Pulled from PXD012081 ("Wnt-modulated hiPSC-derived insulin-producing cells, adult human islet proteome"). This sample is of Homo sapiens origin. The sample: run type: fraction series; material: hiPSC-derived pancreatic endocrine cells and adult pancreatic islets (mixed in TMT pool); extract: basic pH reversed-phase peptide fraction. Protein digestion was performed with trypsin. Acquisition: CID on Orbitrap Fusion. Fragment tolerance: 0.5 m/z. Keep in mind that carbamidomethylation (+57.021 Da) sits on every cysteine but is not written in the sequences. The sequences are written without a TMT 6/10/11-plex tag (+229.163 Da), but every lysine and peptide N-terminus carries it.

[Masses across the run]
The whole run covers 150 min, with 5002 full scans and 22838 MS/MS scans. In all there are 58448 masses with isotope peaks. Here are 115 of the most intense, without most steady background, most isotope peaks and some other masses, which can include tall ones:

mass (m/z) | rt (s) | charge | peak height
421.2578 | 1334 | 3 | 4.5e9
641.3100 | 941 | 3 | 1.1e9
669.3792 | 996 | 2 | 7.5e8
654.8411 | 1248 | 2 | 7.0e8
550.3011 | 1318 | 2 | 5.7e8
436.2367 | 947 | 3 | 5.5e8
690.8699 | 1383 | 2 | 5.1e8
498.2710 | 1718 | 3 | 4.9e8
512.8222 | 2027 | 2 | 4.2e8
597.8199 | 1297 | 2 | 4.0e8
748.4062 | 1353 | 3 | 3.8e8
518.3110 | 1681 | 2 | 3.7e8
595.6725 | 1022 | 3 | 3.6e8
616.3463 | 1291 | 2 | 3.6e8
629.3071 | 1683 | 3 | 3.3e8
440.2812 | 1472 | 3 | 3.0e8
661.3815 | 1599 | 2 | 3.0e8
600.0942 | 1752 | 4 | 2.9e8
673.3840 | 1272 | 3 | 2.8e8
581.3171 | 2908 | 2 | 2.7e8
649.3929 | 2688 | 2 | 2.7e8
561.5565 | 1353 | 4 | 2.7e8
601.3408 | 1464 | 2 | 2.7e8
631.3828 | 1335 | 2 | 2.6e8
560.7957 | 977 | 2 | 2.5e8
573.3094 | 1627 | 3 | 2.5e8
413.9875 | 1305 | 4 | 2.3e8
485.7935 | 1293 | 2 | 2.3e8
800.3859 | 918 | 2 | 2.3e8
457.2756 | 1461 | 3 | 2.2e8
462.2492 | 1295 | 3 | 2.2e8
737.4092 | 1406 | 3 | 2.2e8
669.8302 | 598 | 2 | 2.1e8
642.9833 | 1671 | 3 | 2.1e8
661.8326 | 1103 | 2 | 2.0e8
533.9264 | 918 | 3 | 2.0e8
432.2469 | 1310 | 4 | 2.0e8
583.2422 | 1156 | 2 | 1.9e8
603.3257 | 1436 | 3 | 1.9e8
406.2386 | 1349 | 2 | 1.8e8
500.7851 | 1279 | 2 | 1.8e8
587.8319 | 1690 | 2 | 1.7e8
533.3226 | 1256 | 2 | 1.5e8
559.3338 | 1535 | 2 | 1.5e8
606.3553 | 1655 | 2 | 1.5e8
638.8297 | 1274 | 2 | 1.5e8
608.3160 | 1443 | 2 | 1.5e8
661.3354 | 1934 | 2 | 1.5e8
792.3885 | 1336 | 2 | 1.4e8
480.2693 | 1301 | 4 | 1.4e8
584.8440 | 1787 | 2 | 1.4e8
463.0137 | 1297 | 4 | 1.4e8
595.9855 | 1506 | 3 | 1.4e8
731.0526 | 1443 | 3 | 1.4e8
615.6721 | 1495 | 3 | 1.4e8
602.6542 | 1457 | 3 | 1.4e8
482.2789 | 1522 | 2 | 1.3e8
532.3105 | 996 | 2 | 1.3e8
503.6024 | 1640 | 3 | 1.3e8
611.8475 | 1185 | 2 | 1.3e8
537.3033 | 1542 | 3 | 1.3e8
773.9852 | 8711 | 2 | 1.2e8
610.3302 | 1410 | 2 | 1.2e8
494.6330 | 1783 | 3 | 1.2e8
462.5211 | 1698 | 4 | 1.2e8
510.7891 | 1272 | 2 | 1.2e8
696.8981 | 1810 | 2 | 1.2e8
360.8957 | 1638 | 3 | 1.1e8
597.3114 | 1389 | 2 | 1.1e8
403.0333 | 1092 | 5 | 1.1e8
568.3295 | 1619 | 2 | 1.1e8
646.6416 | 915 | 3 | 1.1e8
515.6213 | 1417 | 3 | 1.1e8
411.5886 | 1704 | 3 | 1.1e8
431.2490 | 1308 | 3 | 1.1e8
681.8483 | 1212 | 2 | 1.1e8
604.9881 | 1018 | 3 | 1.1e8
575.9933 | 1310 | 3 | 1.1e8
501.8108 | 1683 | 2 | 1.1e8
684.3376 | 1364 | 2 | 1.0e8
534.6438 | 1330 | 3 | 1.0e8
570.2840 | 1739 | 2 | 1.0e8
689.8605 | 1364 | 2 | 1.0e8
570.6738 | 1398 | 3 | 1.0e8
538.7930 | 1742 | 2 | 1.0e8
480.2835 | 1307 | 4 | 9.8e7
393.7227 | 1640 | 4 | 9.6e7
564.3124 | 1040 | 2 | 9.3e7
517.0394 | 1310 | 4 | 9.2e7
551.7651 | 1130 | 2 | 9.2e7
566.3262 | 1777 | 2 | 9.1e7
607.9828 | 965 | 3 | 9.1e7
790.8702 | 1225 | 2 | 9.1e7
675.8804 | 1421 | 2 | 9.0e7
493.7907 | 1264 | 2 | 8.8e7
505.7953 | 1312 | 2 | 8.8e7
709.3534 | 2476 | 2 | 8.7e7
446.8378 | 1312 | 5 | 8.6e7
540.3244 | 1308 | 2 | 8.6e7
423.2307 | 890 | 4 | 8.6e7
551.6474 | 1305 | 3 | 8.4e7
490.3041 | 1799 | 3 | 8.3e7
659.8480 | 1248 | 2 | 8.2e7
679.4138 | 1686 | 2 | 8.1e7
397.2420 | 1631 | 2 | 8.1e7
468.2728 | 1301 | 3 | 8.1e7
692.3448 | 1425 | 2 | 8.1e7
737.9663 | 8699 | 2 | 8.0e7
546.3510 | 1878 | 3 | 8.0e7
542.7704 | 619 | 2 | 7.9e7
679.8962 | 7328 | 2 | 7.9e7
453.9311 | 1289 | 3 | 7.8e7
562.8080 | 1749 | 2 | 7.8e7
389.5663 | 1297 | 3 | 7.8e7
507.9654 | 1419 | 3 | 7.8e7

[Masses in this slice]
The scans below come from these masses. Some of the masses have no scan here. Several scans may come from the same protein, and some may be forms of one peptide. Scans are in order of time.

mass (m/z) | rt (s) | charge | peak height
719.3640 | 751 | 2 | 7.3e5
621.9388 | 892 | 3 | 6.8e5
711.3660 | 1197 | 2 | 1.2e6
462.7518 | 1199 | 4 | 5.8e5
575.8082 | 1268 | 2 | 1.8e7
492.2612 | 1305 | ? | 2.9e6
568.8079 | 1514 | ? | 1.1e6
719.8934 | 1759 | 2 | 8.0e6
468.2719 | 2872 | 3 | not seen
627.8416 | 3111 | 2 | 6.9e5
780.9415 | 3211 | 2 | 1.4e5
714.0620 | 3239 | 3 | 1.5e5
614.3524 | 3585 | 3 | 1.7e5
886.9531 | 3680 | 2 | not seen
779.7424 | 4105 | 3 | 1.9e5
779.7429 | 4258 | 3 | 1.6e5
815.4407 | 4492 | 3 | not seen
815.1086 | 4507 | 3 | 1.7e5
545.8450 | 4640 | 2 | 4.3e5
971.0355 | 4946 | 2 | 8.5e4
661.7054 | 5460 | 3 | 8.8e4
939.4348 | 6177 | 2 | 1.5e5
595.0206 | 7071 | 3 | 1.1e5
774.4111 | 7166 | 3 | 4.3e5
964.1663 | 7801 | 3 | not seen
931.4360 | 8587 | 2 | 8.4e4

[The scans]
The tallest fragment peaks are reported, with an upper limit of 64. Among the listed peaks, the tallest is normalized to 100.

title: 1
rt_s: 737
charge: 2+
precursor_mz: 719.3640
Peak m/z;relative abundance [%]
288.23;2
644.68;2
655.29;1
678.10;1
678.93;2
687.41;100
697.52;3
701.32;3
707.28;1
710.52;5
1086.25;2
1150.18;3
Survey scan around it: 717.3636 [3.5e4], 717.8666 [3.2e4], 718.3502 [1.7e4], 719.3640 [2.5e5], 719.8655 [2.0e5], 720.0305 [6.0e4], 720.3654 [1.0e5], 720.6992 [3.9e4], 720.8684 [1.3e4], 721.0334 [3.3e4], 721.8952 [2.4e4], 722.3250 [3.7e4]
Annotated peaks: y2 +LR (288.23) | b4 (707.28) | b8 (1150.18) | p-H2O++ (710.52)
Call: QM[+15.9949]TTQGEELR (0.60); alternatively anything else (0.40)

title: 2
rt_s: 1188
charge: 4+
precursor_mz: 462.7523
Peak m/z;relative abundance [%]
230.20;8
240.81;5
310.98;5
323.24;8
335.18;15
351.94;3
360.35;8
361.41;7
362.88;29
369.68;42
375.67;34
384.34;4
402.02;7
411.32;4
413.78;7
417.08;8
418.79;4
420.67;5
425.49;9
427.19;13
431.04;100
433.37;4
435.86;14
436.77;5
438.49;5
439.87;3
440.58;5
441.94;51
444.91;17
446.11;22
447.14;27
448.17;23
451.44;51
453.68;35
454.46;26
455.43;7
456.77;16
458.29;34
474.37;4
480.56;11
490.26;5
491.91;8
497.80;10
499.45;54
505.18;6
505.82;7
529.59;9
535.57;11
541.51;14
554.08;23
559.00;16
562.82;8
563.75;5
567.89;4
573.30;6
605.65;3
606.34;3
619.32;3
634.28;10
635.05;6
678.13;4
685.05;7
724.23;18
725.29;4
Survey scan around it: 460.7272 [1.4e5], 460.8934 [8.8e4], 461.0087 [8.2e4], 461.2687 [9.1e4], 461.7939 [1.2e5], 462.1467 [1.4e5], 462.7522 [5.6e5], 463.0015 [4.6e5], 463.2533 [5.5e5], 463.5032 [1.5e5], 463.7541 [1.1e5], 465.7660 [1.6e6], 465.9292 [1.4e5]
Annotated peaks: y2 +CR (335.18) | y5 +PYE (724.23) | y5++ (362.88) | y6++ +K (541.51) | y8++ +GE (634.28) | b6++ (562.82) | b10+++ (559.00) | y3-H2O (446.11) | y3-NH3 (447.14) | b6-H2O++ (554.08) | b6+++ or b5-H2O++ (375.67) | p-H2O++++ (458.29) | y5 iso1 (725.29)
Call: IHTGEKPYECR (0.45); alternatively LHTGEKPYECR (0.45)
The I/L forms fit the peaks equally well.

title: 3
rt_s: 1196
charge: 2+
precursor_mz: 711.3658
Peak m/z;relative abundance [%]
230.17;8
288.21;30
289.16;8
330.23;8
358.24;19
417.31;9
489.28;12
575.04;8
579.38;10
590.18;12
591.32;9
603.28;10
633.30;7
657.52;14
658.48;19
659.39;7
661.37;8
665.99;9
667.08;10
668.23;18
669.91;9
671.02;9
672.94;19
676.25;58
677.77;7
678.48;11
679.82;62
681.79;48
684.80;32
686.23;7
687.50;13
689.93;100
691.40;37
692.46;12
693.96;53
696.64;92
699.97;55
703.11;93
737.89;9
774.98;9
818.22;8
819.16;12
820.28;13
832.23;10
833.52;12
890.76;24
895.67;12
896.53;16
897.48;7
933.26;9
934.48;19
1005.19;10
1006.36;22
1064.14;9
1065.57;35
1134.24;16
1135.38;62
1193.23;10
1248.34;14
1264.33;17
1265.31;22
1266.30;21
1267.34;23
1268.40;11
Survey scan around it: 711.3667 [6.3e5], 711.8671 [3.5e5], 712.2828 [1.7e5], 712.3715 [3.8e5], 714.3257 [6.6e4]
Annotated peaks: y2 +LR (288.21) | y3 +E (417.31) | y5 +GE (603.28) | y7 +TQ (832.23) | y8 +T (933.26) | b1 +Q (358.24) | b2 +M (489.28) | b3 +T (590.18) | b4 +T (691.40) | a1 (330.23) | b4 iso1 (692.46)
Call: QMTTQGEELR (0.99)

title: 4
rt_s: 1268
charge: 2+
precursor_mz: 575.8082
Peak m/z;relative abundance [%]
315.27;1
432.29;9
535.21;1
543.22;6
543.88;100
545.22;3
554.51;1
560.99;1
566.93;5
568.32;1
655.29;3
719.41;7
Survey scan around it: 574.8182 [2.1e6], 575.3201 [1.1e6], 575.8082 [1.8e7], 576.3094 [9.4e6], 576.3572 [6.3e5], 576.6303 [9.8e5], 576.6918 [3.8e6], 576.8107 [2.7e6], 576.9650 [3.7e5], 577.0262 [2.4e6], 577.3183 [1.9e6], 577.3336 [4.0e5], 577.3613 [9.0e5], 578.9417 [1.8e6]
Annotated peaks: y4 (432.29) | b4 (719.41) | a1 (315.27) | p-H2O++ (566.93)
Call: IM[+15.9949]NDLSGR (0.60); alternatively anything else (0.40)

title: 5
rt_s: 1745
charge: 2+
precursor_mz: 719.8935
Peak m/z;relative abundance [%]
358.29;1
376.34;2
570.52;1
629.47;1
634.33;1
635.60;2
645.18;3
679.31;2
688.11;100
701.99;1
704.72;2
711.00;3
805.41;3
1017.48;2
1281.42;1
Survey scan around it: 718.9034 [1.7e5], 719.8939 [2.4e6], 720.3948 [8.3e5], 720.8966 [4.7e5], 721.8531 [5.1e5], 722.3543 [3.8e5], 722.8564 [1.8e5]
Annotated peaks: y1 +K (376.34) | y3 +CV (635.60) | y5 +GI (805.41) | b3 +QM[+15.9949]E (634.33) | p-H2O++ (711.00)
Call: QM[+15.9949]EGICVK (0.90)

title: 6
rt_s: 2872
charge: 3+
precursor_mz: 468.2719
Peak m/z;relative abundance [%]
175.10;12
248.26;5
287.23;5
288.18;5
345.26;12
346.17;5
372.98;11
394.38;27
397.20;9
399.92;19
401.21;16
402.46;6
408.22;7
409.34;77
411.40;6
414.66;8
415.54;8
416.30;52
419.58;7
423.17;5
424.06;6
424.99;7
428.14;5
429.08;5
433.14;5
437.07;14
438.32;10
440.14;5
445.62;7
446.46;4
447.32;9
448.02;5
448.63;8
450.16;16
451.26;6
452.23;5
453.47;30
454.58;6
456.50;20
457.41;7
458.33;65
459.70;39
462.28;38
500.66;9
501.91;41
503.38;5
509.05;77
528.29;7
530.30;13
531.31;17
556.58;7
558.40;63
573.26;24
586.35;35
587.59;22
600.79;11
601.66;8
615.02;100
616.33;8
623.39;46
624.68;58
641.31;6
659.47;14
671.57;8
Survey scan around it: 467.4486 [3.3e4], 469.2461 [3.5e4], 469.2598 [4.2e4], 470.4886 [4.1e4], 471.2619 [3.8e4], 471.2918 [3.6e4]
Annotated peaks: y1 +R (175.10) | y3 +LL (401.21) | y4 +E (530.30) | y5 +E (659.47) | y6++ +R (408.22) | b1 +G (287.23) | b3 +PF (531.31) | b7++ (501.91) | b8++ +L (558.40) | b9++ +L (615.02) | a3 (503.38) | b5++ or y9+++ (372.98) | y7++ or b6++ (437.07) | p-H2O+++ (462.28)
Call: GPFGREELLR (0.99)

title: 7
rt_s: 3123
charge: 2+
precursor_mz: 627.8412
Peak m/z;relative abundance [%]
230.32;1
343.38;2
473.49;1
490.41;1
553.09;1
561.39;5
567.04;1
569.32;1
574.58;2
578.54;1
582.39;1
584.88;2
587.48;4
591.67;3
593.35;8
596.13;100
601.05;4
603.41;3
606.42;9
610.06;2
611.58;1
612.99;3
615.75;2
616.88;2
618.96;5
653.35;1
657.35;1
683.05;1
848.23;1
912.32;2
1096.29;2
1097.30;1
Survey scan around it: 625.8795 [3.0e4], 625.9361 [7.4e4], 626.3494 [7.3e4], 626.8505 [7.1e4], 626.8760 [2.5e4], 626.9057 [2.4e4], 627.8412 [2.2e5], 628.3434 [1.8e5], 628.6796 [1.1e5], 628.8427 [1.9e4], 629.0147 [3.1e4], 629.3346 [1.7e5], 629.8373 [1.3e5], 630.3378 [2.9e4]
Annotated peaks: b3 +LFL (603.41) | p-H2O++ (618.96)
Call: LFLSNM[+15.9949]ER (0.90)

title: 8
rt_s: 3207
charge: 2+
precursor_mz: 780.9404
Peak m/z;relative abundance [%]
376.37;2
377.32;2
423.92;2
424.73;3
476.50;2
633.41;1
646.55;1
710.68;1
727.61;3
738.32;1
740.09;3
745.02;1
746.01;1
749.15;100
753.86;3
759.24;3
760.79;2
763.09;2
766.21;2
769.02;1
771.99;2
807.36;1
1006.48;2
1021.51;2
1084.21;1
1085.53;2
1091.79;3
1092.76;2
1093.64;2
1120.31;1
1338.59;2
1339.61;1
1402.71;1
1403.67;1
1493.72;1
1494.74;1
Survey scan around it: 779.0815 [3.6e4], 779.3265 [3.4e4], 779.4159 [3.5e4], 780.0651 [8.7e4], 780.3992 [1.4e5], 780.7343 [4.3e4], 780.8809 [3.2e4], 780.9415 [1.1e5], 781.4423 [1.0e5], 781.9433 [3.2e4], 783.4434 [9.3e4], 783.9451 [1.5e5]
Annotated peaks: y1 +K (376.37) | y8 (1085.53)
Call: FVSTM[+15.9949]SSSIK (0.35); alternatively anything else (0.65)

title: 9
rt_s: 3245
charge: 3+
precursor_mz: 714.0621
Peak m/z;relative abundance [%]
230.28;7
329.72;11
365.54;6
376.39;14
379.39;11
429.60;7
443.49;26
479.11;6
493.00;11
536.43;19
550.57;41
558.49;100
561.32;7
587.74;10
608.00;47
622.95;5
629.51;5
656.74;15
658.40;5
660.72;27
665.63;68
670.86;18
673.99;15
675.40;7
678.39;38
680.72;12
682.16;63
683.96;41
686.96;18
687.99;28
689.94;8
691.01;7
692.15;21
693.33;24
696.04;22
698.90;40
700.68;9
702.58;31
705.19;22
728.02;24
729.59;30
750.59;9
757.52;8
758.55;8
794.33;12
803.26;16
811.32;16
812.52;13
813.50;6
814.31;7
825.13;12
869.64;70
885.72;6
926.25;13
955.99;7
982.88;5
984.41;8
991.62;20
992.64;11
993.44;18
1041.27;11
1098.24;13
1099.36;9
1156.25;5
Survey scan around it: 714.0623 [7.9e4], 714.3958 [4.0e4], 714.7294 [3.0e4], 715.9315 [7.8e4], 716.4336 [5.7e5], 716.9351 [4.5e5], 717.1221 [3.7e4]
Annotated peaks: y1 +K (376.39) | y2 +C (536.43) | y4 +QF (811.32) | y5 +D (926.25) | y9++ (692.15) | b2 +KA (658.40) | b2++ (329.72) | b3 +V (757.52) | b3++ (379.39) | b4 +Q (885.72) | b4++ (443.49) | b5++ +V (493.00) | b6++ +D (550.57) | b7++ +D (608.00) | b8++ +D (665.63) | b10++ +QF (803.26) | b9++ or a3 (729.59)
Call: KAVQVDDDQFCK (0.99)

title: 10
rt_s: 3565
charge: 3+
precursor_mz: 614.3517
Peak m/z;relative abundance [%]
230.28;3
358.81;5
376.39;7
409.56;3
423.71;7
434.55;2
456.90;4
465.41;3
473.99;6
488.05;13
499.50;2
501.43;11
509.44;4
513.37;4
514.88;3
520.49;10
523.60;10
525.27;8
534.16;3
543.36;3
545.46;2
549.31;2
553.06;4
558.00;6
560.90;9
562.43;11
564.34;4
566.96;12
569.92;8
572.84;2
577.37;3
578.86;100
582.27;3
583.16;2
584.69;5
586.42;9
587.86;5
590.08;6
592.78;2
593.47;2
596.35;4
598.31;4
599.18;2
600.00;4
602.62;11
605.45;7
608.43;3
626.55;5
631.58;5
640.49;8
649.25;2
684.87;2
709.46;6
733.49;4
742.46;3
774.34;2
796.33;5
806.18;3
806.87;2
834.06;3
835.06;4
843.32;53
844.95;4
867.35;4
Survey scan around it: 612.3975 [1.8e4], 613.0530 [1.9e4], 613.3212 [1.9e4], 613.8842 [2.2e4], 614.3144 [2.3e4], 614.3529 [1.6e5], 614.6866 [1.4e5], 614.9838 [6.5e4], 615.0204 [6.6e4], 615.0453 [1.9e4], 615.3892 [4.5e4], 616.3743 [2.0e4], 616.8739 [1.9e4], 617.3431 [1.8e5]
Annotated peaks: y1 +K (376.39) | y2 +W (562.43) | y3 +F (709.46) | b4++ (488.05) | b5++ +A (523.60) | b6++ +S (566.96)
Call: KEEEASFWK (0.99)

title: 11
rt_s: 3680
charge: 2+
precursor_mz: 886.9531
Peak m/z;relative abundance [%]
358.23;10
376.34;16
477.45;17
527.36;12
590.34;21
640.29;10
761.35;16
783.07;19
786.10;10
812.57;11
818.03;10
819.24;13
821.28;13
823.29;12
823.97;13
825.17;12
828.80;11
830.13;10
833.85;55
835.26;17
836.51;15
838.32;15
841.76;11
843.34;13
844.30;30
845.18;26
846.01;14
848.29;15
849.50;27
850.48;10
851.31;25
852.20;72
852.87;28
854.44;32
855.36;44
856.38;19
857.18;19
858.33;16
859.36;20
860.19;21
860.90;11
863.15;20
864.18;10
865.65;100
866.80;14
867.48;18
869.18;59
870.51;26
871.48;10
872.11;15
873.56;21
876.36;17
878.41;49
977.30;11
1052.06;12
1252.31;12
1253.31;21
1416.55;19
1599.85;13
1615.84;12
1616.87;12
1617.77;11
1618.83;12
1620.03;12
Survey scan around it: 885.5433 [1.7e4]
Annotated peaks: b1 +Q (358.23) | b5 (849.50) | b3-H2O (590.34) | p-H2O++ (878.41) | b5 iso1 (850.48)
Call: QYSLQQTCVFNR (0.90)

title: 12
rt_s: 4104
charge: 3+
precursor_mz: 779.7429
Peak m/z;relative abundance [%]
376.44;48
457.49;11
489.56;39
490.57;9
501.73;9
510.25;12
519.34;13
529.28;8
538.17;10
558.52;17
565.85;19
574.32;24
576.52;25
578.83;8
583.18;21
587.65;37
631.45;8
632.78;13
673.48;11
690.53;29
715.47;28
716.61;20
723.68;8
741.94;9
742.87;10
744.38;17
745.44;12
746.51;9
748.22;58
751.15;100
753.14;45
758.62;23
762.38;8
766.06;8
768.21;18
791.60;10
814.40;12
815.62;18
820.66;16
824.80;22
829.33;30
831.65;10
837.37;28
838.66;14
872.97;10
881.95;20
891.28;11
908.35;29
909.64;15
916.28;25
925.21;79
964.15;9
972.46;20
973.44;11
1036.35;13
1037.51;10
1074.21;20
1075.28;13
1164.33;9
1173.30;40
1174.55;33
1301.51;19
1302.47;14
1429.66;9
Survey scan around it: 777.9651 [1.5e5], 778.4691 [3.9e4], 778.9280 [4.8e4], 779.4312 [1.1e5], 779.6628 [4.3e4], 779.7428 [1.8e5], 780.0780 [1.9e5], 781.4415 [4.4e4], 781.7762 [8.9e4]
Annotated peaks: y1 +K (376.44) | y2 +L (489.56) | y3 +S (576.52) | y4 +N (690.53) | y5 +M[+15.9949] (837.37) | y8++ +QQA (583.18) | y9++ +V (632.78) | b2 +NI (457.49) | b3 +T (558.52) | b6 +GTD (831.65) | b8++ +DQ (538.17) | b9++ +V (587.65) | b11 +QQ (1429.66) | b11++ (715.47) | b12++ +A (751.15) | b13++ +M[+15.9949] (824.80) | b15++ +NS (925.21) | y4-NH3 (673.48) | b6-NH3 (814.40) | b12-H2O++ (741.94) | b13-H2O++ (815.62) | y2 iso1 (490.57)
Call: NITGTDDQVQQAM[+15.9949]NSLK (0.99)

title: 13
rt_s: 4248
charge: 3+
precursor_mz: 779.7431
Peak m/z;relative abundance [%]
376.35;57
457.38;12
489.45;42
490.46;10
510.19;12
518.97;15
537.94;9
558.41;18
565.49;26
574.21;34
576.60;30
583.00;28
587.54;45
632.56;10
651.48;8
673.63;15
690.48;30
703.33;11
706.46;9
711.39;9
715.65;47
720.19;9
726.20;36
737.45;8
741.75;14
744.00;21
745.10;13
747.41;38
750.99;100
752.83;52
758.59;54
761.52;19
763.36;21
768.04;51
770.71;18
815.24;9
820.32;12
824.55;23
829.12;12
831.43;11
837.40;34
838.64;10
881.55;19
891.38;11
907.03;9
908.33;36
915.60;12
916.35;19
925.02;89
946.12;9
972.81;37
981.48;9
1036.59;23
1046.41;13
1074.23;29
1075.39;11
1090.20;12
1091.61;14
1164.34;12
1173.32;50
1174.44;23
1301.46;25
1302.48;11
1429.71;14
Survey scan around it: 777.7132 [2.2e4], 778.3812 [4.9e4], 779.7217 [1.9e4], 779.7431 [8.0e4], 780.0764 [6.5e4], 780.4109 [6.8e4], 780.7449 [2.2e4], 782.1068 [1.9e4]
The same precursor as scan 12, but 2 min later. The peaks in common include scan 12's b15++, y1, y2, y3, y4, y5, y8++ and y9++.
Annotated peaks: y1 +K (376.35) | y2 +L (489.45) | y3 +S (576.60) | y4 +N (690.48) | y5 +M[+15.9949] (837.40) | y6 +A (908.33) | y7 +Q (1036.59) | y7++ (518.97) | y8++ +Q (583.00) | y9++ +V (632.56) | b2 +NI (457.38) | b3 +T (558.41) | b6 +GTD (831.43) | b8++ +DQ (537.94) | b9++ +V (587.54) | b10 +Q (1301.46) | b10++ (651.48) | b11 +Q (1429.71) | b11++ (715.65) | b12++ +A (750.99) | b13++ +M[+15.9949] (824.55) | b15++ +NS (925.02) | b16++ +L (981.48) | y5-NH3 (820.32) | y6-NH3 (891.38) | b11-H2O++ (706.46) | b14++ or y14-H2O++ (881.55) | y2 iso1 (490.46) | b10 iso1 (1302.48)
Call: NITGTDDQVQQAM[+15.9949]NSLK (0.99)

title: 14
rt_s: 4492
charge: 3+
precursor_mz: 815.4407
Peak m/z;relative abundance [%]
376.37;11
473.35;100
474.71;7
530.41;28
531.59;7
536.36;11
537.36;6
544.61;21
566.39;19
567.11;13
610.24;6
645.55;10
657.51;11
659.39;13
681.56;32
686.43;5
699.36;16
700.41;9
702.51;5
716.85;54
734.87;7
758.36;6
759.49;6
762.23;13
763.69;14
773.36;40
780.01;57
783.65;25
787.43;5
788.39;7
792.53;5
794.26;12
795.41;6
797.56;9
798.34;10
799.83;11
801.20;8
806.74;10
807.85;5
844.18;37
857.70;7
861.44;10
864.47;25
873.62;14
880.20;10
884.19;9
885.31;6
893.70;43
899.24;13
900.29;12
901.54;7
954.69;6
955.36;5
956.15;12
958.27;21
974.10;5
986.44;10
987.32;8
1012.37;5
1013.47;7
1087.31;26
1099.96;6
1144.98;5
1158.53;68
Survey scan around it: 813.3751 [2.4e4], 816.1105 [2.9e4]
Annotated peaks: y1 +K (376.37) | y2 +C (536.36) | y3 +Y (699.36) | b2 +KD (702.51) | b6++ (567.11) | b9++ +SAA (681.56) | b10++ +A (716.85) | b11++ +L (773.36) | b13++ +SL (873.62) | b13-H2O++ (864.47) | y3 iso1 (700.41)
Call: KDQ[+0.9840]EGDSAAALSLYCK (0.75); alternatively KDQEGDSAAALSLYCK at M+1 (0.05); alternatively anything else (0.20)
The 1 Da shift has two readings: isotope or deamidation.

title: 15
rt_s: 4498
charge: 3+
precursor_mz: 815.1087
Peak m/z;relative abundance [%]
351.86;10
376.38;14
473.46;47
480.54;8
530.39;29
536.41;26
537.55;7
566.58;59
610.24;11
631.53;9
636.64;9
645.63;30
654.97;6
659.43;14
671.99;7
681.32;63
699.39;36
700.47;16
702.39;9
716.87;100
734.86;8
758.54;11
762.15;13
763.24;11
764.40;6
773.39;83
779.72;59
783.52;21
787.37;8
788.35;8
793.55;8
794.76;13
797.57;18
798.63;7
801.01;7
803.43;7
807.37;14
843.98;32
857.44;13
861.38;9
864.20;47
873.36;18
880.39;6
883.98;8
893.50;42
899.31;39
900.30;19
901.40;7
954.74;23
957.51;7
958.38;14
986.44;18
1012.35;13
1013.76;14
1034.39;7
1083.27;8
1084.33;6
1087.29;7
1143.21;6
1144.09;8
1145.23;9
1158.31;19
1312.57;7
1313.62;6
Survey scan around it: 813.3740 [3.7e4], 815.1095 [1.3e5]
Annotated peaks: y1 +K (376.38) | y2 +C (536.41) | y3 +Y (699.39) | y5 +SL (899.31) | y10 (1312.57) | b2 +KD (702.39) | b2++ (351.86) | b4++ +QE (480.54) | b6++ +GD (566.58) | b7++ +S (610.24) | b8++ +A (645.63) | b10++ +AA (716.87) | b11++ +L (773.39) | b13++ +SL (873.36) | b14++ +Y (954.74) | b8-H2O++ (636.64) | b9-H2O++ (671.99) | b13-H2O++ (864.20) | b9++ or y3-H2O (681.32) | y13++ or b12-H2O++ (807.37) | y2 iso1 (537.55) | y3 iso1 (700.47) | y5 iso1 (900.30) | y10 iso1 (1313.62)
Call: KDQEGDSAAALSLYCK (0.99)

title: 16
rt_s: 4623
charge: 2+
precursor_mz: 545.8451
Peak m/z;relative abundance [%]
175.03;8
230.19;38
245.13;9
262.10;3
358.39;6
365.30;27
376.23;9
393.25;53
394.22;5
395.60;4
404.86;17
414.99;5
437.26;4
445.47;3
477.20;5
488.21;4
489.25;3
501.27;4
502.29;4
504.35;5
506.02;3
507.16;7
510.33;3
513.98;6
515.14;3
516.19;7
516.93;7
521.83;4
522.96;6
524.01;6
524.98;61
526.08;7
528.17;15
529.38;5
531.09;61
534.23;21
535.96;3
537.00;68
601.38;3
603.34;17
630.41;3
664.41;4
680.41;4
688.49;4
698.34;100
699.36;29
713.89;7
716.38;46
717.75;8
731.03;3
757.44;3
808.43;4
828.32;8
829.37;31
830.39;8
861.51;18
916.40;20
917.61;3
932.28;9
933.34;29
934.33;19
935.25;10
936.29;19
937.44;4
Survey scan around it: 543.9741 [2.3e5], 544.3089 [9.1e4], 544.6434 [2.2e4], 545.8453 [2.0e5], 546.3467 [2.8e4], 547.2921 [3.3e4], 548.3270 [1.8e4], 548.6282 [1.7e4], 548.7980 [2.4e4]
Annotated peaks: y1 +R (175.03) | y2 +S (262.10) | y4 +LI (488.21) | y5 +L (601.38) | y6 +P (698.34) | b1 +Y (393.25) | b3 +PL (603.34) | b4 +L (716.38) | b5 +I (829.37) | b6 +S (916.40) | y6-H2O (680.41) | a1 (365.30) | y2-NH3 or y4++ (245.13) | p-H2O++ (537.00) | b1 iso1 (394.22) | y6 iso1 (699.36) | b5 iso1 (830.39)
Call: YPLLISR (0.99)

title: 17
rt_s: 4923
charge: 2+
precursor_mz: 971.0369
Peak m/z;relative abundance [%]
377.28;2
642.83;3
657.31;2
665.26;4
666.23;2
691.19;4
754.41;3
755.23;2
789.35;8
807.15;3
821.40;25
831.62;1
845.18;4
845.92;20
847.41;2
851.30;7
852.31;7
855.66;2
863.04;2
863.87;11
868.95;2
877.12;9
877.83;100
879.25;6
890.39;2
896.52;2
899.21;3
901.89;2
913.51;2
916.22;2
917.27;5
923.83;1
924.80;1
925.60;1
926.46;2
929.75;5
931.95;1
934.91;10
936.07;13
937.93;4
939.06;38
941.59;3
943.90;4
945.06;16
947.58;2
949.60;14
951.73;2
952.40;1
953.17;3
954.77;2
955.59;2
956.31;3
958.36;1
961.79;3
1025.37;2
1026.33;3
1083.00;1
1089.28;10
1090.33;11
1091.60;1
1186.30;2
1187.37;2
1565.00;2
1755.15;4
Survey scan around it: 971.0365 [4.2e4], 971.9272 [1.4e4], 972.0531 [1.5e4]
Annotated peaks: -
Call: no peptide assigned

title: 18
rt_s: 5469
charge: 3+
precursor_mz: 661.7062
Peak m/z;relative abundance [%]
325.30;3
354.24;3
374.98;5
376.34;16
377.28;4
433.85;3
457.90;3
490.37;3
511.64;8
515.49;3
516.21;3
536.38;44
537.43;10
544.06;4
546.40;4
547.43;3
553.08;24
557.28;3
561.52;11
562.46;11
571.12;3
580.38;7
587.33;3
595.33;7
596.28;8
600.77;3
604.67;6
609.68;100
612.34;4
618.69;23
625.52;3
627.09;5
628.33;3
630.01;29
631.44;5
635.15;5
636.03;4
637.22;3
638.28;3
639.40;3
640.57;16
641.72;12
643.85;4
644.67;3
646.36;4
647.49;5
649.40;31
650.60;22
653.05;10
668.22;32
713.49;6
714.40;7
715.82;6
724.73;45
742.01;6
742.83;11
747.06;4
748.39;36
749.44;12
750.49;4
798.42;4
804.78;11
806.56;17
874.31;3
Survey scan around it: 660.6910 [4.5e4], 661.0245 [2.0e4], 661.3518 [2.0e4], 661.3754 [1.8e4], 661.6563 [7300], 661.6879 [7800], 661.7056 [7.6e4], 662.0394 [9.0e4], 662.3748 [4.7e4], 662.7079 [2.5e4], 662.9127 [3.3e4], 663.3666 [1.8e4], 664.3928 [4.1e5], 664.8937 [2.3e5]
Annotated peaks: y1 +K (376.34) | y2 +C (536.38) | y3 +L (649.40) | y4 +V (748.39) | b9++ (618.69) | b10++ +V (668.22) | b11++ +L (724.73) | b12++ +C (804.78) | b8-H2O++ (553.08) | b9-H2O++ (609.68) | y1 iso1 (377.28) | y2 iso1 (537.43) | y4 iso1 (749.44)
Call: SQTLSQM[+15.9949]TIVLCK (0.99)

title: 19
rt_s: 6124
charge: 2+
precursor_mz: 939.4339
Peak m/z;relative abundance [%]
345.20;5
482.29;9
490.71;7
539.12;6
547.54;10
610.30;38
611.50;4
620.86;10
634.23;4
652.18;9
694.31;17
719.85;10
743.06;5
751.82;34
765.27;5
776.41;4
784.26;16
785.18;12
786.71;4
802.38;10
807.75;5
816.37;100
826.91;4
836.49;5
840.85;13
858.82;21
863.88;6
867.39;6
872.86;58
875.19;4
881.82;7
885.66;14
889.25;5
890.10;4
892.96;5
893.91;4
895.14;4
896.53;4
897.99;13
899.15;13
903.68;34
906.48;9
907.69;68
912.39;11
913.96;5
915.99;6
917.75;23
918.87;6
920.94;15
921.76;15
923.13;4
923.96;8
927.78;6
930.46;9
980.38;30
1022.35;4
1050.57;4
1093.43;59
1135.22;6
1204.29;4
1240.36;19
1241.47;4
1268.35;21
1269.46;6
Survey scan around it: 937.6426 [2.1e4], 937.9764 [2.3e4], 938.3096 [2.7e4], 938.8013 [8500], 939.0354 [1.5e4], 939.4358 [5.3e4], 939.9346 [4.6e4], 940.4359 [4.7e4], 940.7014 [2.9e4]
Annotated peaks: y10 (1268.35) | b1 +D (345.20) | b2 +H (482.29) | b3 +Q (610.30) | b5 +PC (867.39) | b6 +I (980.38) | b7 +I (1093.43) | b8 +F (1240.36) | b8++ (620.86) | b9++ +M[+15.9949] (694.31) | b10++ +D (751.82) | b11++ +E (816.37) | b12++ +I (872.86) | p-H2O++ (930.46) | b3 iso1 (611.50) | b8 iso1 (1241.47) | y10 iso1 (1269.46)
Call: DHQPCIIFM[+15.9949]DEID (0.99)

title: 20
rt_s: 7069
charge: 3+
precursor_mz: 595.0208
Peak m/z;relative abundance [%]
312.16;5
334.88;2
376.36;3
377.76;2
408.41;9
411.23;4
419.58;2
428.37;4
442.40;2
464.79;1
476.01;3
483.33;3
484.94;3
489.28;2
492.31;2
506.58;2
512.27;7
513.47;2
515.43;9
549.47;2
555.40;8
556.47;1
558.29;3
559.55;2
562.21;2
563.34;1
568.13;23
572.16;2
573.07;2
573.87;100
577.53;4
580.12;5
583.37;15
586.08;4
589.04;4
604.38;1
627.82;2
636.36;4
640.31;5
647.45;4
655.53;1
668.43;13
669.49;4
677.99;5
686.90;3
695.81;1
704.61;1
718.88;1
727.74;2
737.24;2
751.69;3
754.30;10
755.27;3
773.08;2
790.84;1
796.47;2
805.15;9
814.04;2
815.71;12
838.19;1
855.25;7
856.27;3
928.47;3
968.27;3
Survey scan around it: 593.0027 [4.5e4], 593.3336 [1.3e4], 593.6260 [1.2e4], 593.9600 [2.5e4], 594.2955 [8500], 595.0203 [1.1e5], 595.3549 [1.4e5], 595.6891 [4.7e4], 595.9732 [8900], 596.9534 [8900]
Annotated peaks: y2 +HR (312.16) | y3 +V (411.23) | y4 +T (512.27) | y5 +Q (640.31) | y6 +N (754.30) | y7++ +T (428.37) | y8++ +L (484.94) | y9++ +M[+15.9949] (558.29) | b3 +VII (555.40) | b4 +L (668.43) | b5++ +M[+15.9949] (408.41) | b7++ +LT (515.43) | b9++ +NQ (636.36) | b10++ +T (686.90) | b12++ +VH (805.15) | b3 iso1 (556.47) | b4 iso1 (669.49) | y6 iso1 (755.27)
Call: VIILM[+15.9949]LTNQTVHR (0.99)

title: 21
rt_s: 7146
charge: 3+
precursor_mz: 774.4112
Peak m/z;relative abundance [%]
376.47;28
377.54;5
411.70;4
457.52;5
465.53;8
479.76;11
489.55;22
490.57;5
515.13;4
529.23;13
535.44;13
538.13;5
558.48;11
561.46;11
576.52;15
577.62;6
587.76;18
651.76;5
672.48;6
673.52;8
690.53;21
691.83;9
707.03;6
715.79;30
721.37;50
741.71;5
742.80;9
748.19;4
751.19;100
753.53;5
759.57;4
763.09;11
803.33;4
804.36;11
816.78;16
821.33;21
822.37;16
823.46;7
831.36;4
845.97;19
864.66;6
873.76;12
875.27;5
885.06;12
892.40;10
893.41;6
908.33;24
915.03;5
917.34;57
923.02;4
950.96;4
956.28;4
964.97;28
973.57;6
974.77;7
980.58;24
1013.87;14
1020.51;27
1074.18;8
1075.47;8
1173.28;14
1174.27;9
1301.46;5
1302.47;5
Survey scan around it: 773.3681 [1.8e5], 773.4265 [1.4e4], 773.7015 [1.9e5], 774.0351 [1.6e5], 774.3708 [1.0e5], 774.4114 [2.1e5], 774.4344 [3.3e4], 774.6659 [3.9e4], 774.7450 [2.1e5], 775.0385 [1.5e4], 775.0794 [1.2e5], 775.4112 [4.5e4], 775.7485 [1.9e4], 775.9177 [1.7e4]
Relative to scan 12, the neutral mass is about 16.00 Da lighter. The peaks in common include scan 12's b8++, b9++, b11++, b12++, y1, y2, y3 and y4. Moved by the same mass, divided by the ion's charge: that scan's b13++ to 816.78, b15++ to 917.34, y5 to 821.33.
Annotated peaks: y1 +K (376.47) | y2 +L (489.55) | y3 +S (576.52) | y4 +N (690.53) | y5 +M (821.33) | y6 +A (892.40) | y7 +Q (1020.51) | b2 +NI (457.52) | b3 +T (558.48) | b6 +GTD (831.36) | b8++ +DQ (538.13) | b9++ +V (587.76) | b11++ +QQ (715.79) | b12++ +A (751.19) | b13++ +M (816.78) | b15++ +NS (917.34) | b16++ +L (973.57) | y4-H2O (672.48) | y4-NH3 (673.52) | y16-H2O++ (980.58) | b14-H2O++ (864.66) | b14++ or y14-H2O++ (873.76) | y1 iso1 (377.54) | y2 iso1 (490.57) | y3 iso1 (577.62) | y6 iso1 (893.41)
Call: NITGTDDQVQQAMNSLK (0.99)

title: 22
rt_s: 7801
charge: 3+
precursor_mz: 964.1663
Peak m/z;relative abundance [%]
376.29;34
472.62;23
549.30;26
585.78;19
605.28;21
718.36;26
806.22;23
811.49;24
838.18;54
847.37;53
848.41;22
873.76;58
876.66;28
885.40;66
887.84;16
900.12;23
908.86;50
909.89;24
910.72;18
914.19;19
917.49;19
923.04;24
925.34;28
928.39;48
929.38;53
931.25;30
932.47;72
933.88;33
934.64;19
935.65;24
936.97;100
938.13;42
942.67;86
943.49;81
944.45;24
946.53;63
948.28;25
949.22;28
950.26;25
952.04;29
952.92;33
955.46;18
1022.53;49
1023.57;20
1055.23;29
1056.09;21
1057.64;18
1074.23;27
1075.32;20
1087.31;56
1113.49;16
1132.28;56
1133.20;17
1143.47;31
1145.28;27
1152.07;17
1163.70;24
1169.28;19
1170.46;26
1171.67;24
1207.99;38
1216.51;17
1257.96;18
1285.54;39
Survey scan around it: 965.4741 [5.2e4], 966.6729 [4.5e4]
Annotated peaks: y1 +K (376.29) | y3 +QT (605.28) | y4 +L (718.36) | y5 +E (847.37) | y9 (1216.51) | b3 +YGV (549.30) | b5 +PC (806.22) | b12++ (838.18) | b13++ +A (873.76) | b14++ +A (908.86) | b16++ +NI (1022.53) | b17++ +E (1087.31) | b18++ +L (1143.47) | b19++ +Q (1207.99) | y7-NH3 (1057.64) | b14-H2O++ (900.12) | y5 iso1 (848.41)
Call: YGVPCHLLNEM[+15.9949]DAANIELQTK (0.99)

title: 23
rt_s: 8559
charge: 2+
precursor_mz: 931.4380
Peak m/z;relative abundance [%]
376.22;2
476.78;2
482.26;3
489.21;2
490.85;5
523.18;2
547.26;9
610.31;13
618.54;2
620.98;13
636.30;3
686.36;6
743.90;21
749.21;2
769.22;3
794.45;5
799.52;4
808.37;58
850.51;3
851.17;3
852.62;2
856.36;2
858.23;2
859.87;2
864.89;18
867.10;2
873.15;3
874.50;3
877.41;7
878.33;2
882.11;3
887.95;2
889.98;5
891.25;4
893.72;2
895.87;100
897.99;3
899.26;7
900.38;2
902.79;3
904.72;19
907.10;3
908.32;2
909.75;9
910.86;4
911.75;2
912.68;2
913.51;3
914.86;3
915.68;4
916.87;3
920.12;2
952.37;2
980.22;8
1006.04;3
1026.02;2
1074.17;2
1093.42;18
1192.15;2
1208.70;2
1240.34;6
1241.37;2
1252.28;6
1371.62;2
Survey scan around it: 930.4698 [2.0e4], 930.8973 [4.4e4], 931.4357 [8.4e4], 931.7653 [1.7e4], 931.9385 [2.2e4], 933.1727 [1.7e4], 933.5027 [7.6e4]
Compared with scan 19, this peptide measures about 15.99 Da lighter. Recurring here: that scan's b3, b5, b6, b7, b8 and b8++. Shifted by that mass, divided by the ion's charge: scan 19's b10++ to 743.90, b11++ to 808.37, b12++ to 864.89, y10 to 1252.28.
Annotated peaks: y4 (490.85) | y6 +FM (769.22) | y7 +I (882.11) | y10 +PCI (1252.28) | b3 +DHQ (610.31) | b5 +PC (867.10) | b6 +I (980.22) | b7 +I (1093.42) | b7++ (547.26) | b8 +F (1240.34) | b8++ (620.98) | b10++ +MD (743.90) | b11++ +E (808.37) | b12++ +I (864.89) | b8 iso1 (1241.37)
Call: DHQPCIIFMDEID (0.99)

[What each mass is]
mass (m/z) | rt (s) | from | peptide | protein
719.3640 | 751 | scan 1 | QM[+15.9949]TTQGEELR (uncertain) | GOLGA4, if the peptide is right
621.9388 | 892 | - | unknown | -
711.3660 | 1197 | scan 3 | QMTTQGEELR | GOLGA4
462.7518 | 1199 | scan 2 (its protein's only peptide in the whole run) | IHTGEKPYECR (I or L uncertain) | ZNF546 (or a close relative) (rests on one peptide)
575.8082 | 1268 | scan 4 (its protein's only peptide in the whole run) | IM[+15.9949]NDLSGR (uncertain) | REEP6, if the peptide is right (rests on one peptide)
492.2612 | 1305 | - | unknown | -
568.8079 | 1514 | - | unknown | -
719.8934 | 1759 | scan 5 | QM[+15.9949]EGICVK | CRELD1
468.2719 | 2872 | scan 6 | GPFGREELLR | ARHGEF2
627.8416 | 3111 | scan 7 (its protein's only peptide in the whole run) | LFLSNM[+15.9949]ER | IMPA2 (rests on one peptide)
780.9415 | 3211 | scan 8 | FVSTM[+15.9949]SSSIK (only a guess) | MACROH2A1, if the peptide is right
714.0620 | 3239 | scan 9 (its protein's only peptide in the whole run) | KAVQVDDDQFCK | SIKE1 (rests on one peptide)
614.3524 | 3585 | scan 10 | KEEEASFWK | C1orf198
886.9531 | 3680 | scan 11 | QYSLQQTCVFNR | HERC1
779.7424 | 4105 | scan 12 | NITGTDDQVQQAM[+15.9949]NSLK | PUS7
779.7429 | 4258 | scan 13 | NITGTDDQVQQAM[+15.9949]NSLK | PUS7
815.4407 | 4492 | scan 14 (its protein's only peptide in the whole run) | KDQ[+0.9840]EGDSAAALSLYCK (uncertain) | ULK3, if the peptide is right (rests on one peptide)
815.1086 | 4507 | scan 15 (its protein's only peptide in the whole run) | KDQEGDSAAALSLYCK | ULK3 (rests on one peptide)
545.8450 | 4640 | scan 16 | YPLLISR | ARHGEF2
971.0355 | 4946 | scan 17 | unknown | -
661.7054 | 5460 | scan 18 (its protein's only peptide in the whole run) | SQTLSQM[+15.9949]TIVLCK | FAM114A2 (rests on one peptide)
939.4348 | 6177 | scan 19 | DHQPCIIFM[+15.9949]DEID | PSMC6
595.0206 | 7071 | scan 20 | VIILM[+15.9949]LTNQTVHR | NUP160
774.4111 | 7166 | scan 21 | NITGTDDQVQQAMNSLK | PUS7
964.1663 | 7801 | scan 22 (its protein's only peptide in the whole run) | YGVPCHLLNEM[+15.9949]DAANIELQTK | USP40 (rests on one peptide)
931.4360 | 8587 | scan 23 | DHQPCIIFMDEID | PSMC6

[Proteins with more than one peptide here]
- Scans 6 and 16: 2 peptides of Rho guanine nucleotide exchange factor 2 (ARHGEF2, Q92974). These scans cover residues 394-400 and 461-470 of its 986 residues.